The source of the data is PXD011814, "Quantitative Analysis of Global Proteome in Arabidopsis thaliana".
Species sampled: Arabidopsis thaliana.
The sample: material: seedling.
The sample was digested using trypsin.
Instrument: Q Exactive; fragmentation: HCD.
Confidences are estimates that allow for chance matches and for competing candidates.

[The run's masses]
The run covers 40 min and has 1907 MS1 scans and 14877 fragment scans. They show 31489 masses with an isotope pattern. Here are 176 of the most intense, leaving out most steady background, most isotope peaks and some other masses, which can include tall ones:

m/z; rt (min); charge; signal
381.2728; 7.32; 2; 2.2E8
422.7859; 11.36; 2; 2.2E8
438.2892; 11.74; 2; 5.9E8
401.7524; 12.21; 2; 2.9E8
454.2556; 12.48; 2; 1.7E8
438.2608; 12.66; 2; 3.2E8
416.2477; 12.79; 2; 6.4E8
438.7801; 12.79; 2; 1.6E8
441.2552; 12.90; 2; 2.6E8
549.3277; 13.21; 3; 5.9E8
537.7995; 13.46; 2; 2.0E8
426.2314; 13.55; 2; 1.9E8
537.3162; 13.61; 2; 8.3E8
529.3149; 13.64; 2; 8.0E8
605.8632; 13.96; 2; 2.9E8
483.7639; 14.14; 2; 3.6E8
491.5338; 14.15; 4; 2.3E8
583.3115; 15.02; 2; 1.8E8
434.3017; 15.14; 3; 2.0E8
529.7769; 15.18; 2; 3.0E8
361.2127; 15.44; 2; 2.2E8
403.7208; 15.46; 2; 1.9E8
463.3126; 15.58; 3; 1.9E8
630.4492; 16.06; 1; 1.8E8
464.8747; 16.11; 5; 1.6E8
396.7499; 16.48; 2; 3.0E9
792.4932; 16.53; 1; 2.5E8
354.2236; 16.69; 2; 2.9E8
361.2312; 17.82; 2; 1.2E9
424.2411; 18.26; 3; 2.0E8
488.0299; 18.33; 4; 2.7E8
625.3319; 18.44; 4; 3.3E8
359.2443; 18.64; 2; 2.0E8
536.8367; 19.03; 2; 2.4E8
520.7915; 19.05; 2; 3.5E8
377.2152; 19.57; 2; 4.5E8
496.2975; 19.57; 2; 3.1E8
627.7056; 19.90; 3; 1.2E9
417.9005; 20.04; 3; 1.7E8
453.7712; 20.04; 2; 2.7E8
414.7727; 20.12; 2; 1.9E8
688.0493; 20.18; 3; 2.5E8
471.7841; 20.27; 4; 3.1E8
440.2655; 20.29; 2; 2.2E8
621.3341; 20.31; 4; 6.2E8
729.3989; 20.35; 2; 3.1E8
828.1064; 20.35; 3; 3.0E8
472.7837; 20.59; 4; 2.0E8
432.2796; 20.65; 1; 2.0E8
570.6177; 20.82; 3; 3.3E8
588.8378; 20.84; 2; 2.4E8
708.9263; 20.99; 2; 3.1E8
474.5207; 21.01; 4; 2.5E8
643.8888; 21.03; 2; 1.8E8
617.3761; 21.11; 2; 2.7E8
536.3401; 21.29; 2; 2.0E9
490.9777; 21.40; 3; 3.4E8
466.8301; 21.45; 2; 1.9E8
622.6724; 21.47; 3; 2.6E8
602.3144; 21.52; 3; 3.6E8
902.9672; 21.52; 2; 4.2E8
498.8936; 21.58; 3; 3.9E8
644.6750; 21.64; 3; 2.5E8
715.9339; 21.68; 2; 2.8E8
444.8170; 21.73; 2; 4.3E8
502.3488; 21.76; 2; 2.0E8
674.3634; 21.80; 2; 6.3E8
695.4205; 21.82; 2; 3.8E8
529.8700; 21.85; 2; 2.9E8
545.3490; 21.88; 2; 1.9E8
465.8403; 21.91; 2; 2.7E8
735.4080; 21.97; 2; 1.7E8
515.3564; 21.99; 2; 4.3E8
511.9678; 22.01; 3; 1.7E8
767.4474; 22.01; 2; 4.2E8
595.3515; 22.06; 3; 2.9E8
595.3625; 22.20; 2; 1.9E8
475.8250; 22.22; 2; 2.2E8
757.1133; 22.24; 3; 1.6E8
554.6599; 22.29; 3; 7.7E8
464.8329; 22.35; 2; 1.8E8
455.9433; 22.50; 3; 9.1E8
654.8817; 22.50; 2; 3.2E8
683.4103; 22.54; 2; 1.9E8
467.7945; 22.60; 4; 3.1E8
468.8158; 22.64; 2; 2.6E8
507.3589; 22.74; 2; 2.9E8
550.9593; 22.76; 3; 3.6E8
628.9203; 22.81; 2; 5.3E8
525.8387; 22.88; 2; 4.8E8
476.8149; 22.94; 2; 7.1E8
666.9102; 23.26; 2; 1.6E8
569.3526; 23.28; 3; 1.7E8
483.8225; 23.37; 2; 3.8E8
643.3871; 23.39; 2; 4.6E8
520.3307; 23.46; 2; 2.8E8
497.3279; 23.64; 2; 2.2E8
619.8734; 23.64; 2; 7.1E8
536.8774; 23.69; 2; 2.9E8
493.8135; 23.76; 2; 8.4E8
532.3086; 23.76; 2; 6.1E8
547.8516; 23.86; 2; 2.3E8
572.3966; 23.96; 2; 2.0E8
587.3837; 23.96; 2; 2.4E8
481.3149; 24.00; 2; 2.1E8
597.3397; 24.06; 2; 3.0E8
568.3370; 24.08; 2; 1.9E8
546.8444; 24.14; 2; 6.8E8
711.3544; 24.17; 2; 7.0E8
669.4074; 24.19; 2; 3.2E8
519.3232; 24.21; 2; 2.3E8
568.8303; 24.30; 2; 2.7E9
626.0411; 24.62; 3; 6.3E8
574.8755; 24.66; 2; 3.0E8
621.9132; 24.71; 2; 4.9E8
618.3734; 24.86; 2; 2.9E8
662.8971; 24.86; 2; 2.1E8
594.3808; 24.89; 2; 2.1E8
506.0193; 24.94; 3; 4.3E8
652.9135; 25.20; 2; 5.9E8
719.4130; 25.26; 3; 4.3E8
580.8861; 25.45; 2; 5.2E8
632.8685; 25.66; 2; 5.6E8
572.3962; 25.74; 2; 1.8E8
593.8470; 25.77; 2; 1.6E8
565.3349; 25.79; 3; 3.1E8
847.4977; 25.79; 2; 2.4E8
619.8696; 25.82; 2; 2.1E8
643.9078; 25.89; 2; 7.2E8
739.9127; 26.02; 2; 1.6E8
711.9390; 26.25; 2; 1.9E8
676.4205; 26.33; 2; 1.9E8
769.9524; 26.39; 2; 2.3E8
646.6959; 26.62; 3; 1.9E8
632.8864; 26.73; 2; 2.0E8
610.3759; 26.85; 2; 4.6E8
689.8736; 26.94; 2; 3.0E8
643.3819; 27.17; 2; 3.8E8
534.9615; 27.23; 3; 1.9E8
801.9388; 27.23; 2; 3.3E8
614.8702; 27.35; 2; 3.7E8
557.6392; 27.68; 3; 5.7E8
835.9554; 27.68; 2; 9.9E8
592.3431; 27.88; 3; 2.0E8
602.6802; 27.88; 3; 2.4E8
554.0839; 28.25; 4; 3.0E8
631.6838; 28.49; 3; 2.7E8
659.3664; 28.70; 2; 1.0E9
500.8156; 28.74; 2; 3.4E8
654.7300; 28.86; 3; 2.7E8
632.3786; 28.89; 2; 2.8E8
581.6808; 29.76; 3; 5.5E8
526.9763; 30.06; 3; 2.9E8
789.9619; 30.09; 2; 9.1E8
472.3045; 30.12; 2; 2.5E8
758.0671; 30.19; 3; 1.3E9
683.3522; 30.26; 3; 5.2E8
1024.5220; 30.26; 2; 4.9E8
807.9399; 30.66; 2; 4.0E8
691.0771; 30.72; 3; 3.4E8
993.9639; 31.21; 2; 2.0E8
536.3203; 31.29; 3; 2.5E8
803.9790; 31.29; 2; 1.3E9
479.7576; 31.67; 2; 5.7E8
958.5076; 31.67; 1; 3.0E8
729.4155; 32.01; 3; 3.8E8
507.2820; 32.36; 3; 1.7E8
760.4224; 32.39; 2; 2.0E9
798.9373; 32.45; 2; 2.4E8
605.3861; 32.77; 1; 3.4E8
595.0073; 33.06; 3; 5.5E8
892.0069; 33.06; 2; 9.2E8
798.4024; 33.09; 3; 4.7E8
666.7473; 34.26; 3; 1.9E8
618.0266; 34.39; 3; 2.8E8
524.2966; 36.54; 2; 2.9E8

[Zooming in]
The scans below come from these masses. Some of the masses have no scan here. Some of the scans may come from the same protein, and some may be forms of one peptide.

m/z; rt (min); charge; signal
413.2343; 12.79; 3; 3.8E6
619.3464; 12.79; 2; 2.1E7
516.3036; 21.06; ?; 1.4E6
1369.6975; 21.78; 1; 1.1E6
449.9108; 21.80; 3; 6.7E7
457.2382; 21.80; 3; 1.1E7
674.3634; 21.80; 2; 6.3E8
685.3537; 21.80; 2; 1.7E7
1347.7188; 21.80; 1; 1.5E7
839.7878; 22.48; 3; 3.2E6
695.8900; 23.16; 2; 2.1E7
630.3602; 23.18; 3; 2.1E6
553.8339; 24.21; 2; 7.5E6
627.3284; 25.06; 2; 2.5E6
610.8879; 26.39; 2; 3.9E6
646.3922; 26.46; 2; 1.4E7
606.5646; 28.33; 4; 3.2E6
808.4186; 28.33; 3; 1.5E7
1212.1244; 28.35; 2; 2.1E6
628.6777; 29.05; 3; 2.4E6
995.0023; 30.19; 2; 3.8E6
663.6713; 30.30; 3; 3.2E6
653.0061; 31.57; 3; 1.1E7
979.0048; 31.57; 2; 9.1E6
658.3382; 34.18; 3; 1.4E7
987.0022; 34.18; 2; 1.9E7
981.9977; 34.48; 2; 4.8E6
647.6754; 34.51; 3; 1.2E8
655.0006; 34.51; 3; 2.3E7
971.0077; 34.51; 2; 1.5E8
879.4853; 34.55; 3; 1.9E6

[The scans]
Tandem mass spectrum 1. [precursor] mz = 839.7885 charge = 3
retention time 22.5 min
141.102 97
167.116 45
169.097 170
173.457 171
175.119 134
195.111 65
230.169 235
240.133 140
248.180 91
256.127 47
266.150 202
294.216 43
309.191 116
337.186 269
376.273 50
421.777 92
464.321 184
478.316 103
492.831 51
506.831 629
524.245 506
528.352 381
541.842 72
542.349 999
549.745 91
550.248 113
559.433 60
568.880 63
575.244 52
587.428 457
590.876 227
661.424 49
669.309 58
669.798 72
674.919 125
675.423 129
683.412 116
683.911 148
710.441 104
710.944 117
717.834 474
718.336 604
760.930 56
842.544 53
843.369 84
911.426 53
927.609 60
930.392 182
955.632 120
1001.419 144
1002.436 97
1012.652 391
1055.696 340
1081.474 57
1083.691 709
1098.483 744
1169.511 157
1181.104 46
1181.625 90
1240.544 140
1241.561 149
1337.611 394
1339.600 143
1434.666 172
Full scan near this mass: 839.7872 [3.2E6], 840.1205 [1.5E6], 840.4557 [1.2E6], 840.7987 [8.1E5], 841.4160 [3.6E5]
Candidates, best first: {"(tmt)-K(tmt)PTGLGAPPAAPASGFDGYER": 0.99}
From: Coatomer subunit gamma (At4g34450, Q0WW26)
Fragment ions: 175.119 y1+ | 524.245 y4+ | 843.369 y7+ | 930.392 y8+ | 1098.483 y10+ | 549.745 y10++ | 1169.511 y11+ | 1337.611 y13+ | 669.309 y13++ | 1434.666 y14+ | 717.834 y14++ | 587.428 b1+ | 294.216 b1++ | 842.544 b4+ | 421.777 b4++ | 955.632 b5+ | 478.316 b5++ | 1012.652 b6+ | 506.831 b6++ | 1083.691 b7+ | 542.349 b7++ | 590.876 b8++ | 674.919 b10++ | 710.441 b11++ | 559.433 a1+ | 1055.696 a7+ | 141.102 internal AP-CO | 167.116 internal PP-CO | 169.097 internal AP | 195.111 internal PP | 240.133 internal PAA | 256.127 internal PTG | 266.150 internal APP | 337.186 internal APPA | 575.244 internal PASGFD | 230.169 tag ion | 550.248 y10++ isotope | 675.423 b10++ isotope | 710.944 b11++ isotope | 718.336 y14++ isotope

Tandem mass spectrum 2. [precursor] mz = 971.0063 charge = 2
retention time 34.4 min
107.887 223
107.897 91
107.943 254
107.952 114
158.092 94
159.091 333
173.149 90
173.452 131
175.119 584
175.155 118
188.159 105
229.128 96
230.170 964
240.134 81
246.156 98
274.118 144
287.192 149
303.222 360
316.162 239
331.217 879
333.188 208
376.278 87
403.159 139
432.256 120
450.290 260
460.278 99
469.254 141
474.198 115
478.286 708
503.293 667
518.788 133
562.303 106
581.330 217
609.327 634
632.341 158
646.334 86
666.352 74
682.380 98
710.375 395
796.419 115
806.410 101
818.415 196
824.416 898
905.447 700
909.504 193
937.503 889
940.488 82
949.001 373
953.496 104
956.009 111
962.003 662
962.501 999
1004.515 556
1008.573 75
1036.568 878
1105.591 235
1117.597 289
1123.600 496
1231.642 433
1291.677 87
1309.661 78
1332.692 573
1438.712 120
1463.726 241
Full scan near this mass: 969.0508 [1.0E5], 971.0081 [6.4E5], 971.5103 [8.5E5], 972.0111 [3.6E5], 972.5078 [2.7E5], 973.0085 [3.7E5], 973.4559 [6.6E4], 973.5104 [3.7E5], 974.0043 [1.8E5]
Candidates, best first: {"(tmt)-TFMTNLVSWEAVSAR": 0.99}
From: Superoxide dismutase [Fe] 1, chloroplastic (FSD1, P21276)
Fragment ions: 175.119 y1+ | 246.156 y2+ | 333.188 y3+ | 432.256 y4+ | 503.293 y5+ | 632.341 y6+ | 818.415 y7+ | 905.447 y8+ | 1004.515 y9+ | 1117.597 y10+ | 1231.642 y11+ | 1332.692 y12+ | 1463.726 y13+ | 331.217 b1+ | 478.286 b2+ | 609.327 b3+ | 710.375 b4+ | 824.416 b5+ | 937.503 b6+ | 1036.568 b7+ | 1123.600 b8+ | 1438.712 b10+ | 158.092 y1-NH3+ | 229.128 y2-NH3+ | 316.162 y3-NH3+ | 460.278 b2-H2O+ | 806.410 b5-H2O+ | 1105.591 b8-H2O+ | 1291.677 b9-H2O+ | 303.222 a1+ | 450.290 a2+ | 581.330 a3+ | 682.380 a4+ | 796.419 a5+ | 909.504 a6+ | 1008.573 a7+ | 962.003 prec-H2O++ | 962.501 prec-NH3++ | 274.118 internal SW | 403.159 internal SWE | 474.198 internal SWEA | 159.091 imm W | 230.170 tag ion

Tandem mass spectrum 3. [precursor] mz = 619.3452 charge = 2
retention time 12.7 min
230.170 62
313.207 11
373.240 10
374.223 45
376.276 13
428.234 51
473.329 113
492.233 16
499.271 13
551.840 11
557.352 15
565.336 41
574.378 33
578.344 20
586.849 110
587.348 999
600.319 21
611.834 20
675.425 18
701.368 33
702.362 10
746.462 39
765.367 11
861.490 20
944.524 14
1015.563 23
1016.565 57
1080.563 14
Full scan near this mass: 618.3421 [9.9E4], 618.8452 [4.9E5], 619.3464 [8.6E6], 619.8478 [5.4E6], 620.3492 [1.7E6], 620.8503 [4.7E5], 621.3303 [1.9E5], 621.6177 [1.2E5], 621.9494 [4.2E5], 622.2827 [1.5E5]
Candidates, best first: {"(tmt)-M(ox)DATTPK(tmt)": 0.99}
From: Elongation factor 1-alpha 1 (A1, P0DH99)
Fragment ions: 376.276 y1+ | 473.329 y2+ | 574.378 y3+ | 675.425 y4+ | 746.462 y5+ | 861.490 y6+ | 492.233 b2+ | 765.367 b5+ | 557.352 y3-NH3+ | 428.234 b2-CH4SO+ | 499.271 b3-CH4SO+ | 600.319 b4-CH4SO+ | 701.368 b5-CH4SO+ | 587.348 prec-CH4SO++ | 230.170 tag ion

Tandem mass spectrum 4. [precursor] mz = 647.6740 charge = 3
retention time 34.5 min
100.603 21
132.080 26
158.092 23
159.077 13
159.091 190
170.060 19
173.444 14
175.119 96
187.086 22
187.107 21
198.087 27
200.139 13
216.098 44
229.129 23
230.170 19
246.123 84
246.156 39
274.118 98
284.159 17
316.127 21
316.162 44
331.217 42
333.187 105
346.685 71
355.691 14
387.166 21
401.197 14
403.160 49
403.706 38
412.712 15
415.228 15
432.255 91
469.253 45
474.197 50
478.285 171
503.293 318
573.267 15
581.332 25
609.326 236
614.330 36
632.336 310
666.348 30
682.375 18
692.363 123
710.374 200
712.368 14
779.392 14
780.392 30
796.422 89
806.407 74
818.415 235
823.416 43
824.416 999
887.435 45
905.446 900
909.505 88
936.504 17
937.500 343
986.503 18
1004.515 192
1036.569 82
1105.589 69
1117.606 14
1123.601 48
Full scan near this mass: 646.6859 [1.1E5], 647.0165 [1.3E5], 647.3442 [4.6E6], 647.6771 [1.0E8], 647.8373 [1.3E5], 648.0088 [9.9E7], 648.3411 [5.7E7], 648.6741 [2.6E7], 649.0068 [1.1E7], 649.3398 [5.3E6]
Same neutral mass as scan 2, in a different charge state and at about the same time. Recurring here: scan 2's y3+, y4+, y5+, y6+, y7+, y8+, y9+ and y10+.
Candidates, best first: {"(tmt)-TFMTNLVSWEAVSAR": 0.99}
From: Superoxide dismutase [Fe] 1, chloroplastic (FSD1, P21276)
Fragment ions: 175.119 y1+ | 246.156 y2+ | 333.187 y3+ | 432.255 y4+ | 503.293 y5+ | 632.336 y6+ | 818.415 y7+ | 905.446 y8+ | 1004.515 y9+ | 1117.606 y10+ | 331.217 b1+ | 478.285 b2+ | 609.326 b3+ | 710.374 b4+ | 824.416 b5+ | 937.500 b6+ | 1036.569 b7+ | 1123.601 b8+ | 158.092 y1-NH3+ | 229.129 y2-NH3+ | 316.162 y3-NH3+ | 415.228 y4-NH3+ | 614.330 y6-H2O+ | 401.197 y7-NH3++ | 887.435 y8-H2O+ | 986.503 y9-H2O+ | 692.363 b4-H2O+ | 806.407 b5-H2O+ | 1105.589 b8-H2O+ | 581.332 a3+ | 682.375 a4+ | 796.422 a5+ | 909.505 a6+ | 159.077 internal SA | 187.107 internal VS | 198.087 internal TN-H2O | 216.098 internal TN | 246.123 internal SW-CO | 274.118 internal SW | 316.127 internal WE | 387.166 internal WEA | 403.160 internal SWE | 474.197 internal SWEA | 159.091 imm W | 230.170 tag ion

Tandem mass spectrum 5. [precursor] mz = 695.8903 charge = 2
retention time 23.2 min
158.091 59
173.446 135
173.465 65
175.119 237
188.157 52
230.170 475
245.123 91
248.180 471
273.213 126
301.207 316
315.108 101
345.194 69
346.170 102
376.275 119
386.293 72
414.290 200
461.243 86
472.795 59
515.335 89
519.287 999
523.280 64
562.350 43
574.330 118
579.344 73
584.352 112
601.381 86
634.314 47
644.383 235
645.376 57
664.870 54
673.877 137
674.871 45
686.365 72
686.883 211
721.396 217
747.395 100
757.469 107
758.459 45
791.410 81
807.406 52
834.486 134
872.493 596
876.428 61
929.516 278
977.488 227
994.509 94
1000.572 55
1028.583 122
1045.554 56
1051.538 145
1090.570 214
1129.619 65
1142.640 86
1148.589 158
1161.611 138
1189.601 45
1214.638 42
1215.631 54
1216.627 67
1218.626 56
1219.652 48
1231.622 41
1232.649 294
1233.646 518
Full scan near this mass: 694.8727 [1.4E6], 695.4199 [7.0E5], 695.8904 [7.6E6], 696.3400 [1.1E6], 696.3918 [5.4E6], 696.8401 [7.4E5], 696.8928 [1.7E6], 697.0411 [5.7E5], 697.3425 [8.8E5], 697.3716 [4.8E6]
Candidates, best first: {"(tmt)-AITELDGVTSR": 0.99}
From: Coatomer subunit gamma (At4g34450, Q0WW26)
Fragment ions: 175.119 y1+ | 519.287 y5+ | 634.314 y6+ | 747.395 y7+ | 876.428 y8+ | 977.488 y9+ | 1090.570 y10+ | 301.207 b1+ | 414.290 b2+ | 515.335 b3+ | 644.383 b4+ | 757.469 b5+ | 872.493 b6+ | 929.516 b7+ | 1028.583 b8+ | 1129.619 b9+ | 158.091 y1-NH3+ | 245.123 y2-NH3+ | 346.170 y3-NH3+ | 273.213 a1+ | 386.293 a2+ | 686.883 prec-H2O++ | 230.170 tag ion

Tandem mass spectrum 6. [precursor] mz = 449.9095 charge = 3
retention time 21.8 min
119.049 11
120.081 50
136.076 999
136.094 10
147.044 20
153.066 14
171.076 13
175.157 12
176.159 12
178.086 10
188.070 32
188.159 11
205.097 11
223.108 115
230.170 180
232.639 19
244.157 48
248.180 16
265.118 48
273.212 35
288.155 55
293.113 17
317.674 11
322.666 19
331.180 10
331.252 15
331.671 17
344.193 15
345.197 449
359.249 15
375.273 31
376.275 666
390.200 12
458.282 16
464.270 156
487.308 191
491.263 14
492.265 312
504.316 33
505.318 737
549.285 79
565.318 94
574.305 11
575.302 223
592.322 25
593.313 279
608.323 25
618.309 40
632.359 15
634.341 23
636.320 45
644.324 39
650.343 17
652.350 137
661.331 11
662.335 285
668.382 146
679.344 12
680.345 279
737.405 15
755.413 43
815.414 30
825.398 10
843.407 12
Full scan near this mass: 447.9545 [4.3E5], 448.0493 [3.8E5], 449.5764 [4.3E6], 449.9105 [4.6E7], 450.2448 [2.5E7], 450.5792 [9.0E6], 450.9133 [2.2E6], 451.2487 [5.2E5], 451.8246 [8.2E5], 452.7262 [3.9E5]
Candidates, best first: {"(tmt)-DFTSYEK(tmt)": 0.99}
From: Superoxide dismutase [Fe] 1, chloroplastic (FSD1, P21276)
Fragment ions: 376.275 y1+ | 505.318 y2+ | 668.382 y3+ | 755.413 y4+ | 345.197 b1+ | 492.265 b2+ | 593.313 b3+ | 680.345 b4+ | 843.407 b5+ | 359.249 y1-NH3+ | 487.308 y2-H2O+ | 244.157 y2-H2O++ | 737.405 y4-H2O+ | 575.302 b3-H2O+ | 662.335 b4-H2O+ | 825.398 b5-H2O+ | 464.270 a2+ | 565.318 a3+ | 652.350 a4+ | 815.414 a5+ | 265.118 internal YE-CO | 293.113 internal YE | 120.081 imm F | 136.076 imm Y | 230.170 tag ion

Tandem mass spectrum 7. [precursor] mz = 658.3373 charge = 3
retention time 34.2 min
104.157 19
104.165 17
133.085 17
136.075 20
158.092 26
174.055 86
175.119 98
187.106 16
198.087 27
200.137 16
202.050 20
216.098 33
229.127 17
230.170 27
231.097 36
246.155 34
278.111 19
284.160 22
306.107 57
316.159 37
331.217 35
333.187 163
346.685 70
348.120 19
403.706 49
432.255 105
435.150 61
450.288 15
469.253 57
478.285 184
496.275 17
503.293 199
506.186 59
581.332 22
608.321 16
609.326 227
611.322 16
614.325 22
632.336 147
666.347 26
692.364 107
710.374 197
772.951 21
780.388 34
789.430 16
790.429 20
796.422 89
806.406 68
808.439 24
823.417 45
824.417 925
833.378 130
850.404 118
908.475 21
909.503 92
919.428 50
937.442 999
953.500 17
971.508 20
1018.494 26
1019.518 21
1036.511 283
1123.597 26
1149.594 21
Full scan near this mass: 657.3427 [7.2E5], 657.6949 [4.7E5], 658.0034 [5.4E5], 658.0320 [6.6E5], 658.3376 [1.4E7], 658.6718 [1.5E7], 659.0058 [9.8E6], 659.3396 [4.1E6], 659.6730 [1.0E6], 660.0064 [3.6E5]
Relative to scan 4, this peptide measures about 31.99 Da heavier. The peaks in common include that scan's b5+, b8+, y1+, y2+, y3+, y4+, y5+ and y6+. Shifted by that mass: that scan's y7+ to 850.404, y8+ to 937.442, y9+ to 1036.511, y10+ to 1149.594.
Candidates, best first: {"(tmt)-TFMTNLVSW(diox)EAVSAR": 0.90}
From: Superoxide dismutase [Fe] 1, chloroplastic (FSD1, P21276)
Fragment ions: 175.119 y1+ | 246.155 y2+ | 333.187 y3+ | 432.255 y4+ | 503.293 y5+ | 632.336 y6+ | 850.404 y7+ | 937.442 y8+ | 1036.511 y9+ | 1149.594 y10+ | 331.217 b1+ | 478.285 b2+ | 609.326 b3+ | 710.374 b4+ | 824.417 b5+ | 1123.597 b8+ | 158.092 y1-NH3+ | 229.127 y2-NH3+ | 316.159 y3-NH3+ | 614.325 y6-H2O+ | 833.378 y7-NH3+ | 919.428 y8-H2O+ | 1018.494 y9-H2O+ | 692.364 b4-H2O+ | 806.406 b5-H2O+ | 450.288 a2+ | 581.332 a3+ | 796.422 a5+ | 187.106 internal VS | 198.087 internal TN-H2O | 216.098 internal TN | 278.111 internal SW(diox)-CO | 306.107 internal SW(diox) | 348.120 internal W(diox)E | 435.150 internal SW(diox)E | 506.186 internal SW(diox)EA | 230.170 tag ion

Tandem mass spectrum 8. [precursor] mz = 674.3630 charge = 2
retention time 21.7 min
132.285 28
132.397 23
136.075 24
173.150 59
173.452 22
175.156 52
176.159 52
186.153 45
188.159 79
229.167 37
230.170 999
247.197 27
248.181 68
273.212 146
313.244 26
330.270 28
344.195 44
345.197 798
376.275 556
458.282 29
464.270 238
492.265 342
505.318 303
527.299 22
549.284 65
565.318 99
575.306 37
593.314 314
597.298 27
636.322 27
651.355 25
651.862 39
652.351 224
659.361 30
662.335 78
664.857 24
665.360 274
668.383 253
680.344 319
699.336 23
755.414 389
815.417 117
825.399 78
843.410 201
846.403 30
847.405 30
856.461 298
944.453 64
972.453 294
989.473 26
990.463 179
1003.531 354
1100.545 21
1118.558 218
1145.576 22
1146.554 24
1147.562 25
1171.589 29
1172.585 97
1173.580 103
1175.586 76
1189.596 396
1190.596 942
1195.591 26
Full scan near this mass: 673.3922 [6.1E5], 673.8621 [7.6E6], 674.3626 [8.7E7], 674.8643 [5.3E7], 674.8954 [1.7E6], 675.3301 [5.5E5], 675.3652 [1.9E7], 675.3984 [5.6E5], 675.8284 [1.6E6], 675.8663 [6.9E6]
The same neutral mass as scan 6, in a different charge state and at about the same time. Recurring here: scan 6's b2+, b3+, b4+, b5+, y1+, y2+, y3+ and y4+.
Candidates, best first: {"(tmt)-DFTSYEK(tmt)": 0.99}
From: Superoxide dismutase [Fe] 1, chloroplastic (FSD1, P21276)
Fragment ions: 376.275 y1+ | 505.318 y2+ | 668.383 y3+ | 755.414 y4+ | 856.461 y5+ | 1003.531 y6+ | 345.197 b1+ | 492.265 b2+ | 593.314 b3+ | 680.344 b4+ | 843.410 b5+ | 972.453 b6+ | 651.355 y3-NH3+ | 575.306 b3-H2O+ | 662.335 b4-H2O+ | 825.399 b5-H2O+ | 464.270 a2+ | 565.318 a3+ | 652.351 a4+ | 815.417 a5+ | 944.453 a6+ | 665.360 prec-H2O++ | 136.075 imm Y | 230.170 tag ion

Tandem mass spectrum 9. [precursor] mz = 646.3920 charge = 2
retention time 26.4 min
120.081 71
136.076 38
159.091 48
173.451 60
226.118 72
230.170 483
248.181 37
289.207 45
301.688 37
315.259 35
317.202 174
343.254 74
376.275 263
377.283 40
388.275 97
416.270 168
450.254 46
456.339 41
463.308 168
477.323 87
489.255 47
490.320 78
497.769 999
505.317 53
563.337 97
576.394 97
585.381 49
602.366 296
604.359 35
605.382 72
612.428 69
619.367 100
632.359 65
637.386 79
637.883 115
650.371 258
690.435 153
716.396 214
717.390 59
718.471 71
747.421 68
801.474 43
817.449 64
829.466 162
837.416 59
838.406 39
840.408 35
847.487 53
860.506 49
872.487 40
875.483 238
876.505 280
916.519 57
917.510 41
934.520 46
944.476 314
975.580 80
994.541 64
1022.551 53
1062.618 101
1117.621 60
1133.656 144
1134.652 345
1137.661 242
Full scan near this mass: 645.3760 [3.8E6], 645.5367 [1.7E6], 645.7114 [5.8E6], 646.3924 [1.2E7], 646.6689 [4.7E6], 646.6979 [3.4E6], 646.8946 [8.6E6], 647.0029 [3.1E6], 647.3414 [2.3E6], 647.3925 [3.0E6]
Candidates, best first: {"(tmt)-SVWNLSK(tmt)": 0.99}
From: DNA damage-repair/toleration protein DRT102 (DRT102, Q05212)
Fragment ions: 376.275 y1+ | 463.308 y2+ | 576.394 y3+ | 690.435 y4+ | 876.505 y5+ | 975.580 y6+ | 317.202 b1+ | 416.270 b2+ | 716.396 b4+ | 829.466 b5+ | 916.519 b6+ | 289.207 a1+ | 388.275 a2+ | 637.386 prec-H2O++ | 637.883 prec-NH3++ | 159.091 imm W | 230.170 tag ion
Further peaks fit a co-eluting peptide: (tmt)-GYISPQFVTNPEK(tmt), charge 3, m/z 646.70; its peaks: 450.254 b2+ | 505.317 y2+ | 563.337 b3+ | 602.366 y3+ | 650.371 b4+ | 747.421 b5+ | 875.483 b6+ | 1022.551 b7+

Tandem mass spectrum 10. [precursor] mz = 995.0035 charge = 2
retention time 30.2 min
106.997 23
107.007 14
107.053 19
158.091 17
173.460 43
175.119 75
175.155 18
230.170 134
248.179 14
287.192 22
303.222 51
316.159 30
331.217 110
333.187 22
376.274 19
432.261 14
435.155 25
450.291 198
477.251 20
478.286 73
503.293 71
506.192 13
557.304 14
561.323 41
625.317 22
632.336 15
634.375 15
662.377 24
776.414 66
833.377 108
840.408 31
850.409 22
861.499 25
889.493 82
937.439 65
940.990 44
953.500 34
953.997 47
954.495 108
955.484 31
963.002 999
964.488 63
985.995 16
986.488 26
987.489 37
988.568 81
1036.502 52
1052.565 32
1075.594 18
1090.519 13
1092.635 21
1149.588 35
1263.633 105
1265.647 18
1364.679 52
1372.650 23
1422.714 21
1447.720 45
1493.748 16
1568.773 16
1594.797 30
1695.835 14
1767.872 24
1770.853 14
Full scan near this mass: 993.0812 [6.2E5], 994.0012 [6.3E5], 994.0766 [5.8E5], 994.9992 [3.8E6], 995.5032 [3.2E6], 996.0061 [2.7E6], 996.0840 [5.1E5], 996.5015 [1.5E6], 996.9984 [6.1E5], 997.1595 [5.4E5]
Relative to scan 7, the neutral mass is about 16.00 Da heavier. Recurring here: scan 7's y3+, y4+, y5+, y6+, y7+, y8+, y9+ and y10+. Moved by the same mass: that scan's b3+ to 625.317, b5+ to 840.408.
Candidates, best first: {"(tmt)-TFM(ox)TNLVSW(diox)EAVSAR": 0.90}
From: Superoxide dismutase [Fe] 1, chloroplastic (FSD1, P21276)
Fragment ions: 175.119 y1+ | 333.187 y3+ | 432.261 y4+ | 503.293 y5+ | 632.336 y6+ | 850.409 y7+ | 937.439 y8+ | 1036.502 y9+ | 1149.588 y10+ | 1263.633 y11+ | 1364.679 y12+ | 331.217 b1+ | 478.286 b2+ | 625.317 b3+ | 840.408 b5+ | 953.500 b6+ | 1052.565 b7+ | 158.091 y1-NH3+ | 316.159 y3-NH3+ | 833.377 y7-NH3+ | 1447.720 y13-CH4SO+ | 561.323 b3-CH4SO+ | 776.414 b5-CH4SO+ | 889.493 b6-CH4SO+ | 988.568 b7-CH4SO+ | 1075.594 b8-CH4SO+ | 1422.714 b10-CH4SO+ | 1493.748 b11-CH4SO+ | 303.222 a1+ | 450.291 a2+ | 963.002 prec-CH4SO++ | 985.995 prec-H2O++ | 986.488 prec-NH3++ | 230.170 tag ion

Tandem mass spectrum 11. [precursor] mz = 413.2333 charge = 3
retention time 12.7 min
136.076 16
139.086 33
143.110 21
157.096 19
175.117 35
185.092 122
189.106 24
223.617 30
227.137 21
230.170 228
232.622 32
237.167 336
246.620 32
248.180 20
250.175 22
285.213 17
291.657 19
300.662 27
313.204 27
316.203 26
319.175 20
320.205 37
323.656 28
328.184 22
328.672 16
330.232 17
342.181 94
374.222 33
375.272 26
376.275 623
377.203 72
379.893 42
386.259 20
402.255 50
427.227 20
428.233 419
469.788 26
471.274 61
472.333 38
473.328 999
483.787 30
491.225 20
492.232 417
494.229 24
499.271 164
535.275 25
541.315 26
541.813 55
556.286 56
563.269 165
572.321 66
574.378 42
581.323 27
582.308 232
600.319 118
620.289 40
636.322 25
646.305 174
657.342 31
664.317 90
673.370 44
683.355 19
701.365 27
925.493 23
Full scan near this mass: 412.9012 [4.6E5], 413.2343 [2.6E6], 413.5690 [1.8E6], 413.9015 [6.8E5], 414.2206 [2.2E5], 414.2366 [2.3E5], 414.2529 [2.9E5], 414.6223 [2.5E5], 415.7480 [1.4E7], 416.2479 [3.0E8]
The same neutral mass as scan 3, at another charge and at about the same time. Recurring here: that scan's b2+, y1+, y2+ and y3+.
Candidates, best first: {"(tmt)-M(ox)DATTPK(tmt)": 0.99}
From: Elongation factor 1-alpha 1 (A1, P0DH99)
Fragment ions: 376.275 y1+ | 473.328 y2+ | 237.167 y2++ | 574.378 y3+ | 377.203 b1+ | 492.232 b2+ | 563.269 b3+ | 664.317 b4+ | 428.233 b2-CH4SO+ | 499.271 b3-CH4SO+ | 600.319 b4-CH4SO+ | 646.305 b4-H2O+ | 701.365 b5-CH4SO+ | 535.275 a3+ | 636.322 a4+ | 230.170 tag ion

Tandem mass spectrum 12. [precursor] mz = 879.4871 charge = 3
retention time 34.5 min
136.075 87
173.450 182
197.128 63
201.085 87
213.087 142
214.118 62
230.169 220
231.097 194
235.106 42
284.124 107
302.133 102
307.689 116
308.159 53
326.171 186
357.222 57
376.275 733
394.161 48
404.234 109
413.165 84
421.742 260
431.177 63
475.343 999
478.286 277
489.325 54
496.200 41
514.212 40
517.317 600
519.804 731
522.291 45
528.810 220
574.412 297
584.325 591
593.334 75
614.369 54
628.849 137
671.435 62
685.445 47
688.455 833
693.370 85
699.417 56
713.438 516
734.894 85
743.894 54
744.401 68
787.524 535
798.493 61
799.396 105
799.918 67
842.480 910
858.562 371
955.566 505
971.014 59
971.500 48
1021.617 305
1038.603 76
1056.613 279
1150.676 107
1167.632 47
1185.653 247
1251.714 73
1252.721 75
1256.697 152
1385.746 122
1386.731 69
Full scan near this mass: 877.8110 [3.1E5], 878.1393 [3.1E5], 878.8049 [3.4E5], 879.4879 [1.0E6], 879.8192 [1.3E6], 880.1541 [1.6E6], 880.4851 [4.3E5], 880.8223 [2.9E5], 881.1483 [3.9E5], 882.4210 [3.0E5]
Candidates, best first: {"(tmt)-SSLPVELTEAETEYAVNVVK(tmt)": 0.99}
From: Coatomer subunit gamma (At4g34450, Q0WW26)
Fragment ions: 376.275 y1+ | 475.343 y2+ | 574.412 y3+ | 688.455 y4+ | 787.524 y5+ | 858.562 y6+ | 1021.617 y7+ | 1150.676 y8+ | 1251.714 y9+ | 404.234 b2+ | 517.317 b3+ | 614.369 b4+ | 713.438 b5+ | 842.480 b6+ | 955.566 b7+ | 1056.613 b8+ | 1185.653 b9+ | 1256.697 b10+ | 1385.746 b11+ | 671.435 y4-NH3+ | 1038.603 b8-H2O+ | 489.325 a3+ | 685.445 a5+ | 197.128 internal PV | 201.085 internal EA | 213.087 internal TE-H2O | 214.118 internal VN | 231.097 internal TE | 235.106 internal YA | 284.124 internal TEA-H2O | 302.133 internal TEA | 308.159 internal PVE-H2O | 326.171 internal PVE | 394.161 internal TEY | 431.177 internal TEAE | 136.075 imm Y | 230.169 tag ion | 1252.721 y9+ isotope

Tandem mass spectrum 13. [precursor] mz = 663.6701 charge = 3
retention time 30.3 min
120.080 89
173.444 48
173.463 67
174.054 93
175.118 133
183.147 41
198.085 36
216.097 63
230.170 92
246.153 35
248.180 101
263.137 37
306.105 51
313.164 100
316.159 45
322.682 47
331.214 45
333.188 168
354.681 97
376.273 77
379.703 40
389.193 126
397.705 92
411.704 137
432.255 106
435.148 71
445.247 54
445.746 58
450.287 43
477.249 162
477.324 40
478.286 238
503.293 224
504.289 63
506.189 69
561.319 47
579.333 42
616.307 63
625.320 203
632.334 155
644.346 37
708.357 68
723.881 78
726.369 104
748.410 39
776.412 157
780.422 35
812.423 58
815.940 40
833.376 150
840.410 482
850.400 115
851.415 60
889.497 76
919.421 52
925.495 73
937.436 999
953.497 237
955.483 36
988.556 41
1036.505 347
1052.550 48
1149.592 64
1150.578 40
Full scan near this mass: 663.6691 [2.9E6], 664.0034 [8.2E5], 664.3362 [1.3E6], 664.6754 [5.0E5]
Same neutral mass as scan 10, in a different charge state and at about the same time. The peaks in common include scan 10's y3+, y4+, y5+, y6+, y7+, y8+, y9+ and y10+.
Candidates, best first: {"(tmt)-TFM(ox)TNLVSW(diox)EAVSAR": 0.90}
From: Superoxide dismutase [Fe] 1, chloroplastic (FSD1, P21276)
Fragment ions: 175.118 y1+ | 246.153 y2+ | 333.188 y3+ | 432.255 y4+ | 503.293 y5+ | 632.334 y6+ | 850.400 y7+ | 937.436 y8+ | 1036.505 y9+ | 1149.592 y10+ | 331.214 b1+ | 478.286 b2+ | 625.320 b3+ | 726.369 b4+ | 840.410 b5+ | 953.497 b6+ | 1052.550 b7+ | 316.159 y3-NH3+ | 833.376 y7-NH3+ | 919.421 y8-H2O+ | 561.319 b3-CH4SO+ | 708.357 b4-H2O+ | 776.412 b5-CH4SO+ | 889.497 b6-CH4SO+ | 450.287 a2+ | 925.495 a6+ | 198.085 internal TN-H2O | 216.097 internal TN | 306.105 internal SW(diox) | 435.148 internal SW(diox)E | 506.189 internal SW(diox)EA | 120.080 imm F | 230.170 tag ion

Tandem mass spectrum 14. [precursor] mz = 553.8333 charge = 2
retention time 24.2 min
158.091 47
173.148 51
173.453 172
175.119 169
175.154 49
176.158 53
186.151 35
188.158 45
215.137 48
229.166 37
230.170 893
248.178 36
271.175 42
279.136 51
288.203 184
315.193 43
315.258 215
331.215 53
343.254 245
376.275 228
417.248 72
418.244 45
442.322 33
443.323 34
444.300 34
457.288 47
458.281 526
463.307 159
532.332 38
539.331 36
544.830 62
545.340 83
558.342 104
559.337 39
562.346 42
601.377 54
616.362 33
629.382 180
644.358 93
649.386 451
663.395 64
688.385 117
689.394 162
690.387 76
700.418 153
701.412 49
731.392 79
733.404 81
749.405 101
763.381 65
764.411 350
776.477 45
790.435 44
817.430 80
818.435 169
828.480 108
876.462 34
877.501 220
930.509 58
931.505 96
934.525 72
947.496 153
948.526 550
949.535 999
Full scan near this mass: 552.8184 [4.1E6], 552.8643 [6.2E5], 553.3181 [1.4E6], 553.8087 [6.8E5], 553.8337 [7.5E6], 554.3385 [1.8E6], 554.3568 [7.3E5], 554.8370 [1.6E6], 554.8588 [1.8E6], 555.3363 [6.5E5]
Candidates, best first: no reliable match

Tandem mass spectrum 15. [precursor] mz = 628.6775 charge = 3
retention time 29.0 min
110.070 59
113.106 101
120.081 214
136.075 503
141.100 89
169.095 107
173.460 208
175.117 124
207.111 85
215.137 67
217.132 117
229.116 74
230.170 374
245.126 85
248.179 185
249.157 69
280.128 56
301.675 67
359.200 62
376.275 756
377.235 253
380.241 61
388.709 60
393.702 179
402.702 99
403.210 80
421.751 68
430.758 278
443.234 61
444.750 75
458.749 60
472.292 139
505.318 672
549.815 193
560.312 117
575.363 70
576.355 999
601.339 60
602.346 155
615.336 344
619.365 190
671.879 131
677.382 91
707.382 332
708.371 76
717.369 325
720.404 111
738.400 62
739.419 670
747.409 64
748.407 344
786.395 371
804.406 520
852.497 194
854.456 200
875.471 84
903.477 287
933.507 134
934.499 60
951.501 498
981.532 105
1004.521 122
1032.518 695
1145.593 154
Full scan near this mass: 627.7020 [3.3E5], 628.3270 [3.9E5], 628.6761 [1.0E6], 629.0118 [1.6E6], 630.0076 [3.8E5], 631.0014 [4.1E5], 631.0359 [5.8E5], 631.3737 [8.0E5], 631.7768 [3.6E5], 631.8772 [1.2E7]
Candidates, best first: {"(tmt)-FPQDSVELYAEK(tmt)": 0.99}
From: Small ribosomal subunit protein uS3x (RPS3C, Q9FJA6)
Fragment ions: 376.275 y1+ | 505.318 y2+ | 576.355 y3+ | 739.419 y4+ | 852.497 y5+ | 981.532 y6+ | 377.235 b1+ | 602.346 b3+ | 717.369 b4+ | 804.406 b5+ | 903.477 b6+ | 1032.518 b7+ | 1145.593 b8+ | 786.395 b5-H2O+ | 1004.521 a7+ | 229.116 internal VE | 120.081 imm F | 136.075 imm Y | 230.170 tag ion

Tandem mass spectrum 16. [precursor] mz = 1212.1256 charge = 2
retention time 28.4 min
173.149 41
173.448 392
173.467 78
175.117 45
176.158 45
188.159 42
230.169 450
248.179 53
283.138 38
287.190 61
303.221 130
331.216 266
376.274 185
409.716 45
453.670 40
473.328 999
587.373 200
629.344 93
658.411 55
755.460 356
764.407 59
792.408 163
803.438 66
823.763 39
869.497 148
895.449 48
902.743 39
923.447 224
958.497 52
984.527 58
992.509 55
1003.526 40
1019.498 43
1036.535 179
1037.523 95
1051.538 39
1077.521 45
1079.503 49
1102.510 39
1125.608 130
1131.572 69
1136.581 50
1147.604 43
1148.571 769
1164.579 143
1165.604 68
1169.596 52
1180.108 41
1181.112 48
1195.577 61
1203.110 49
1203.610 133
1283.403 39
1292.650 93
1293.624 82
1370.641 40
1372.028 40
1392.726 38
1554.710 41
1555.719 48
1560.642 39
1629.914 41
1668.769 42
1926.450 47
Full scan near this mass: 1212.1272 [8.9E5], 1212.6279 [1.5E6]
Candidates, best first: {"(tmt)-TPNSYMLQQFDNPANPK(tmt)": 0.99}
From: Cysteine synthase, chloroplastic/chromoplastic (OASB, P47999)
Fragment ions: 376.274 y1+ | 473.328 y2+ | 587.373 y3+ | 658.411 y4+ | 755.460 y5+ | 869.497 y6+ | 984.527 y7+ | 331.216 b1+ | 629.344 b4+ | 792.408 b5+ | 923.447 b6+ | 1036.535 b7+ | 1164.579 b8+ | 1292.650 b9+ | 1668.769 b12+ | 1019.498 b7-NH3+ | 303.221 a1+ | 764.407 a5+ | 895.449 a6+ | 1203.110 prec-H2O++ | 1203.610 prec-NH3++ | 283.138 internal NPA | 230.169 tag ion

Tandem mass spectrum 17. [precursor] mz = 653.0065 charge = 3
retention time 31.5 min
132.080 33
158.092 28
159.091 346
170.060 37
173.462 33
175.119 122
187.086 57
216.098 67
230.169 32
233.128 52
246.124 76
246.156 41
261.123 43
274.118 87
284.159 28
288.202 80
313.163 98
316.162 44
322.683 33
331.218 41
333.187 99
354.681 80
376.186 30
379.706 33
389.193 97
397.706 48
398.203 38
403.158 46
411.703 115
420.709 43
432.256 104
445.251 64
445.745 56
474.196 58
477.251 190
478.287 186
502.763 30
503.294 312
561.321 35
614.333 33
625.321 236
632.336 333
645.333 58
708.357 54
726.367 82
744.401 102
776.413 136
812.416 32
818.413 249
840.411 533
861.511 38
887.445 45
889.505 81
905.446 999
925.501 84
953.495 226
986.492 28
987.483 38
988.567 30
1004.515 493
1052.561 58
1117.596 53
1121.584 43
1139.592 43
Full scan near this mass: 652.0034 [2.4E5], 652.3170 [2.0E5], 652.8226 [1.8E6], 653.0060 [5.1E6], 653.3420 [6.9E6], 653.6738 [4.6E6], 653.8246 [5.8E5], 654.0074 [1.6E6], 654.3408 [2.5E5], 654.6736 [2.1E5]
Against scan 4, this peptide measures about 16.00 Da heavier. Shared peaks include that scan's y3+, y4+, y5+, y6+, y7+, y8+, y9+ and y10+. Moved by the same mass: scan 4's b3+ to 625.321, b4+ to 726.367, b5+ to 840.411, b6+ to 953.495, b7+ to 1052.561.
Candidates, best first: {"(tmt)-TFM(ox)TNLVSWEAVSAR": 0.99}
From: Superoxide dismutase [Fe] 1, chloroplastic (FSD1, P21276)
Fragment ions: 175.119 y1+ | 246.156 y2+ | 333.187 y3+ | 432.256 y4+ | 503.294 y5+ | 632.336 y6+ | 818.413 y7+ | 905.446 y8+ | 1004.515 y9+ | 502.763 y9++ | 1117.596 y10+ | 331.218 b1+ | 478.287 b2+ | 625.321 b3+ | 726.367 b4+ | 840.411 b5+ | 953.495 b6+ | 1052.561 b7+ | 1139.592 b8+ | 158.092 y1-NH3+ | 316.162 y3-NH3+ | 987.483 y9-NH3+ | 561.321 b3-CH4SO+ | 708.357 b4-H2O+ | 776.413 b5-CH4SO+ | 988.567 b7-CH4SO+ | 1121.584 b8-H2O+ | 812.416 a5+ | 925.501 a6+ | 216.098 internal TN | 246.124 internal SW-CO | 274.118 internal SW | 403.158 internal SWE | 474.196 internal SWEA | 159.091 imm W | 230.169 tag ion

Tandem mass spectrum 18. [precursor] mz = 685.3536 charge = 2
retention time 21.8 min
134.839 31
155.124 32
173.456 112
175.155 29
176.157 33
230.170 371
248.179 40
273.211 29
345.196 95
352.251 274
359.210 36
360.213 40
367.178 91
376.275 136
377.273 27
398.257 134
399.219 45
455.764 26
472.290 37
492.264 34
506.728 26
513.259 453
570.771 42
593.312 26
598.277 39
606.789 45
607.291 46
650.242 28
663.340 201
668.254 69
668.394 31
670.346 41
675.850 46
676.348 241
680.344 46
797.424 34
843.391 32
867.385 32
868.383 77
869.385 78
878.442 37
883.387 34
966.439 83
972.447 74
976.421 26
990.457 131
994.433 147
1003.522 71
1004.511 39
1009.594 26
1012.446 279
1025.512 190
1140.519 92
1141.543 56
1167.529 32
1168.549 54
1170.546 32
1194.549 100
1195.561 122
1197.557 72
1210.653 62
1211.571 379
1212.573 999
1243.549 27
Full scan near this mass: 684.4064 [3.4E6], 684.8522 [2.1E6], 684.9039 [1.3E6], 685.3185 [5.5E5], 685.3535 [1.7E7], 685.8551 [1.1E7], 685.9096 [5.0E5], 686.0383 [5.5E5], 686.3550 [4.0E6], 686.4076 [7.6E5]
Against scan 8, this peptide measures about 21.98 Da heavier. Shared peaks include that scan's b1+, b2+, b3+, b4+ and y1+. Shifted by that mass: that scan's b6+ to 994.433, y5+ to 878.442, y6+ to 1025.512.
Candidates, best first: {"(tmt)-DFTSYEK(tmt), carrying a sodium ion in place of a proton (+21.982 Da) at an undetermined site": 0.90}
From: Superoxide dismutase [Fe] 1, chloroplastic (FSD1, P21276)
Fragment ions: 376.275 y1+ | 878.442 y5+ | 1025.512 y6+ | 513.259 y6++ | 345.196 b1+ | 492.264 b2+ | 593.312 b3+ | 680.344 b4+ | 994.433 b6+ | 976.421 b6-H2O+ | 966.439 a6+ | 676.348 prec-H2O++ | 230.170 tag ion

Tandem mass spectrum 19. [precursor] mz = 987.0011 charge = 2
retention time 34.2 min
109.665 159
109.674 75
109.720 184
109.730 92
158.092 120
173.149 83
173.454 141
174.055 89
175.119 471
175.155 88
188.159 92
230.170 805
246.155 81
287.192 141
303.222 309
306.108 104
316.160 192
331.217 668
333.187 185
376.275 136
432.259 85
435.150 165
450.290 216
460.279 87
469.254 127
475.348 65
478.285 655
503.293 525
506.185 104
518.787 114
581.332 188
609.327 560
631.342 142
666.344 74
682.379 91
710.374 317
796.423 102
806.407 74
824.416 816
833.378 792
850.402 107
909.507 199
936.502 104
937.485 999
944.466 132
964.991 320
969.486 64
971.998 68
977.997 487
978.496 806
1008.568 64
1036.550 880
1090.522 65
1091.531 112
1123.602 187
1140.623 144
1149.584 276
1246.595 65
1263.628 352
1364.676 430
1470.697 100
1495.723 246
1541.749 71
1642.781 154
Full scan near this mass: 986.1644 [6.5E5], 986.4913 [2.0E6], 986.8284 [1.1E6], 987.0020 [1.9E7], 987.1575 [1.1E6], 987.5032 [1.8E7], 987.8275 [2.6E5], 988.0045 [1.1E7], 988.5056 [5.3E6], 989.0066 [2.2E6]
Same neutral mass as scan 7, in a different charge state and at about the same time. The peaks in common include that scan's b8+, y1+, y2+, y3+, y4+, y5+, y7+ and y10+.
Candidates, best first: {"(tmt)-TFMTNLVSW(diox)EAVSAR": 0.90}
From: Superoxide dismutase [Fe] 1, chloroplastic (FSD1, P21276)
Fragment ions: 175.119 y1+ | 246.155 y2+ | 333.187 y3+ | 432.259 y4+ | 503.293 y5+ | 850.402 y7+ | 1149.584 y10+ | 1263.628 y11+ | 1364.676 y12+ | 1495.723 y13+ | 1642.781 y14+ | 331.217 b1+ | 478.285 b2+ | 609.327 b3+ | 710.374 b4+ | 824.416 b5+ | 1123.602 b8+ | 1470.697 b10+ | 1541.749 b11+ | 158.092 y1-NH3+ | 316.160 y3-NH3+ | 833.378 y7-NH3+ | 1246.595 y11-NH3+ | 460.279 b2-H2O+ | 806.407 b5-H2O+ | 303.222 a1+ | 450.290 a2+ | 581.332 a3+ | 682.379 a4+ | 796.423 a5+ | 977.997 prec-H2O++ | 978.496 prec-NH3++ | 306.108 internal SW(diox) | 435.150 internal SW(diox)E | 506.185 internal SW(diox)EA | 230.170 tag ion

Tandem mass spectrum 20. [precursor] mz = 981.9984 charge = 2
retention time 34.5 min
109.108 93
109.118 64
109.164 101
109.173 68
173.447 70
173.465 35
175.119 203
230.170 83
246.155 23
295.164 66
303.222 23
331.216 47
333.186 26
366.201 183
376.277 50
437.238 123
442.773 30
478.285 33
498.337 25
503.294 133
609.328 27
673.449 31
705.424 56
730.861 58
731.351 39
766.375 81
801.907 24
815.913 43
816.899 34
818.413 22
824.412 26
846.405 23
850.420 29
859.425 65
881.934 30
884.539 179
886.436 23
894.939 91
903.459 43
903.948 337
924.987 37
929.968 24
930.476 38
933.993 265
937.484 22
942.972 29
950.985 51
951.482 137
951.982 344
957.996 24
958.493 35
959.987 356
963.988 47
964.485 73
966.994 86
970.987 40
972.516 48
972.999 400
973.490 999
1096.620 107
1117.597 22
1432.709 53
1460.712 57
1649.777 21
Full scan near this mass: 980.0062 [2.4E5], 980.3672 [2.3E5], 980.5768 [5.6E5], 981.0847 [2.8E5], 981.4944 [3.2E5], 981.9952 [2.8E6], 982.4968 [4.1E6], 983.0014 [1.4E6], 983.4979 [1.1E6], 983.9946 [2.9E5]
Against scan 4, this peptide measures about 21.98 Da heavier. Shared peaks include that scan's b2+, b3+, b5+, b6+, y1+, y2+, y3+ and y5+.
Candidates, best first: {"(tmt)-TFMTNLVSWEAVSAR and a sodium ion in place of a proton (+21.982 Da), position not fixed by the fragments": 0.75}
From: Superoxide dismutase [Fe] 1, chloroplastic (FSD1, P21276), if the peptide is right
Fragment ions: 175.119 y1+ | 246.155 y2+ | 333.186 y3+ | 503.294 y5+ | 816.899 y14++ | 331.216 b1+ | 478.285 b2+ | 609.328 b3+ | 824.412 b5+ | 937.484 b6+ | 1460.712 b10+ | 303.222 a1+ | 1432.709 a10+ | 972.999 prec-H2O++ | 973.490 prec-NH3++ | 230.170 tag ion

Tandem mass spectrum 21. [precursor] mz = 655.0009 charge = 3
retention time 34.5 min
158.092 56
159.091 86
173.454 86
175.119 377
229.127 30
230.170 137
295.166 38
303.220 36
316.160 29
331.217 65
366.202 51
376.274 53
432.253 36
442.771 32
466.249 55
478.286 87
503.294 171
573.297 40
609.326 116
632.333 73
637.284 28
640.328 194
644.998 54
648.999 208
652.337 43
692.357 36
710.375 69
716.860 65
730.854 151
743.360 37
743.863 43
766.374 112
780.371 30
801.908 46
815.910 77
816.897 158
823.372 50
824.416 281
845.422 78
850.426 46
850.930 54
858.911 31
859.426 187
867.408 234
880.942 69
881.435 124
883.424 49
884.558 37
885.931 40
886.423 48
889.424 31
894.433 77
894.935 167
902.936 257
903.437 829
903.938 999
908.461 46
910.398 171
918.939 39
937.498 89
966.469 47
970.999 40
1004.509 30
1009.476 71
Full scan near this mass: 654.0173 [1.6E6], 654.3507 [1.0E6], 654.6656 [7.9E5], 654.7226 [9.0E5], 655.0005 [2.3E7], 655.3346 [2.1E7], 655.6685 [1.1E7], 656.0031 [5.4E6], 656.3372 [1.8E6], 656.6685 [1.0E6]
Relative to scan 4, the neutral mass is about 21.98 Da heavier. Recurring here: that scan's b2+, b3+, b4+, b5+, b6+, y1+, y4+ and y5+.
Candidates, best first: {"(tmt)-TFMTNLVSWEAVSAR plus a sodium ion in place of a proton (+21.982 Da), site not determined": 0.90}
From: Superoxide dismutase [Fe] 1, chloroplastic (FSD1, P21276)
Fragment ions: 175.119 y1+ | 432.253 y4+ | 503.294 y5+ | 743.360 y13++ | 816.897 y14++ | 331.217 b1+ | 478.286 b2+ | 609.326 b3+ | 710.375 b4+ | 824.416 b5+ | 937.498 b6+ | 158.092 y1-NH3+ | 229.127 y2-NH3+ | 316.160 y3-NH3+ | 823.372 y7-NH3+ | 910.398 y8-NH3+ | 1009.476 y9-NH3+ | 692.357 b4-H2O+ | 303.220 a1+ | 648.999 prec-H2O+++ | 159.091 imm W | 230.170 tag ion | 743.863 y13++ isotope

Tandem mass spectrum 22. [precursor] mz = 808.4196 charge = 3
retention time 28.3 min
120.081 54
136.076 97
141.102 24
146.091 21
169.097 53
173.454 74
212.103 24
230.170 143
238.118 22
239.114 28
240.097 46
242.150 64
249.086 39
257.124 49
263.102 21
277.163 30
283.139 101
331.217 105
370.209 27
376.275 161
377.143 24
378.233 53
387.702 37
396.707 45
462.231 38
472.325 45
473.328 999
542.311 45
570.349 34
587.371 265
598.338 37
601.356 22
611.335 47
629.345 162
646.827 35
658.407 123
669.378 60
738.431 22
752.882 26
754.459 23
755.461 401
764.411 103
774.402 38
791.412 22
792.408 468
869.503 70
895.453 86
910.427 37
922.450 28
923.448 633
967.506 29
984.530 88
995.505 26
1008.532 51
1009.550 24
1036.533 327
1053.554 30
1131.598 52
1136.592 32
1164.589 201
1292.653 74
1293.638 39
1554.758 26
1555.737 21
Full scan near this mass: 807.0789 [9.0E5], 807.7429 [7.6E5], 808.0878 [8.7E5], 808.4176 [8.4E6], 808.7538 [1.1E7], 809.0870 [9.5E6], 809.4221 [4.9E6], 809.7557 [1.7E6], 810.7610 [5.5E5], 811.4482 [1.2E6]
Same neutral mass as scan 16, in a different charge state and at about the same time. The peaks in common include that scan's b9+, y1+, y2+, y3+, y4+, y5+, y6+ and y7+.
Candidates, best first: {"(tmt)-TPNSYMLQQFDNPANPK(tmt)": 0.99}
From: Cysteine synthase, chloroplastic/chromoplastic (OASB, P47999)
Fragment ions: 376.275 y1+ | 473.328 y2+ | 587.371 y3+ | 658.407 y4+ | 755.461 y5+ | 378.233 y5++ | 869.503 y6+ | 984.530 y7+ | 1131.598 y8+ | 331.217 b1+ | 542.311 b3+ | 629.345 b4+ | 792.408 b5+ | 923.448 b6+ | 1036.533 b7+ | 1164.589 b8+ | 1292.653 b9+ | 570.349 y3-NH3+ | 738.431 y5-NH3+ | 967.506 y7-NH3+ | 611.335 b4-H2O+ | 774.402 b5-H2O+ | 764.411 a5+ | 895.453 a6+ | 1008.532 a7+ | 1136.592 a8+ | 141.102 internal PA-CO | 169.097 internal PA | 212.103 internal PN | 242.150 internal LQ | 257.124 internal QQ | 263.102 internal FD | 283.139 internal NPA | 370.209 internal LQQ | 377.143 internal FDN | 120.081 imm F | 136.076 imm Y | 230.170 tag ion

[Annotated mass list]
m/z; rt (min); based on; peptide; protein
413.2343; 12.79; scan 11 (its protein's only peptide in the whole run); (tmt)-M(ox)DATTPK(tmt); A1 (rests on one peptide)
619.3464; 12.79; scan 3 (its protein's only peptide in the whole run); (tmt)-M(ox)DATTPK(tmt); A1 (rests on one peptide)
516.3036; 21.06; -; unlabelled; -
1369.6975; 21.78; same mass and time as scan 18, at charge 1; (tmt)-DFTSYEK(tmt) with a sodium ion in place of a proton (+21.982 Da); the site is not settled; FSD1
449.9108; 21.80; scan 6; (tmt)-DFTSYEK(tmt); FSD1
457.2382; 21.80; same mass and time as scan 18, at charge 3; (tmt)-DFTSYEK(tmt) + a sodium ion in place of a proton (+21.982 Da) (site open); FSD1
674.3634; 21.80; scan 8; (tmt)-DFTSYEK(tmt); FSD1
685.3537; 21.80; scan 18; (tmt)-DFTSYEK(tmt) plus a sodium ion in place of a proton (+21.982 Da), site not determined; FSD1
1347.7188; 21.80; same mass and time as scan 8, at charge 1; (tmt)-DFTSYEK(tmt); FSD1
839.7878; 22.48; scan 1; (tmt)-K(tmt)PTGLGAPPAAPASGFDGYER; At4g34450
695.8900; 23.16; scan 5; (tmt)-AITELDGVTSR; At4g34450
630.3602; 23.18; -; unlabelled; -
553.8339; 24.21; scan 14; unlabelled; -
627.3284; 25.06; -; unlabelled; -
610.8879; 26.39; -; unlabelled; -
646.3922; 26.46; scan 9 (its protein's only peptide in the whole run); (tmt)-SVWNLSK(tmt); DRT102 (rests on one peptide)
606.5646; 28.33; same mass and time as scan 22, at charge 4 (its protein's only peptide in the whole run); (tmt)-TPNSYMLQQFDNPANPK(tmt); OASB (rests on one peptide)
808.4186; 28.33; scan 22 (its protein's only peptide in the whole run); (tmt)-TPNSYMLQQFDNPANPK(tmt); OASB (rests on one peptide)
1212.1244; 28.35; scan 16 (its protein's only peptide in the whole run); (tmt)-TPNSYMLQQFDNPANPK(tmt); OASB (rests on one peptide)
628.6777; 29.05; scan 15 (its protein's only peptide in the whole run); (tmt)-FPQDSVELYAEK(tmt); RPS3C (rests on one peptide)
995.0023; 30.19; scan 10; (tmt)-TFM(ox)TNLVSW(diox)EAVSAR; FSD1
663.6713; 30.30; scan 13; (tmt)-TFM(ox)TNLVSW(diox)EAVSAR; FSD1
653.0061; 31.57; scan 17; (tmt)-TFM(ox)TNLVSWEAVSAR; FSD1
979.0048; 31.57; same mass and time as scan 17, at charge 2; (tmt)-TFM(ox)TNLVSWEAVSAR; FSD1
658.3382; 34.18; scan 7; (tmt)-TFMTNLVSW(diox)EAVSAR; FSD1
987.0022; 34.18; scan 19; (tmt)-TFMTNLVSW(diox)EAVSAR; FSD1
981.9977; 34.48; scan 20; (tmt)-TFMTNLVSWEAVSAR with a sodium ion in place of a proton (+21.982 Da); the site is not settled (uncertain); FSD1, if the peptide is right
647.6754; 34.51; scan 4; (tmt)-TFMTNLVSWEAVSAR; FSD1
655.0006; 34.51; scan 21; (tmt)-TFMTNLVSWEAVSAR plus a sodium ion in place of a proton (+21.982 Da), site not determined; FSD1
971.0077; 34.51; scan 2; (tmt)-TFMTNLVSWEAVSAR; FSD1
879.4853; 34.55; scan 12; (tmt)-SSLPVELTEAETEYAVNVVK(tmt); At4g34450

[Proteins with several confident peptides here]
- Scans 1, 5 and 12: 3 peptides of Coatomer subunit gamma (At4g34450, Q0WW26). These scans cover residues 278-288, 604-624 and 641-660 of its 886 residues.
- Scans 2, 4, 6, 7, 8, 10, 13, 17, 18, 19 and 21: 2 peptides of Superoxide dismutase [Fe] 1, chloroplastic (FSD1, P21276). These scans cover residues 113-119 and 189-203 of its 212 residues. Scan 20 may belong here too.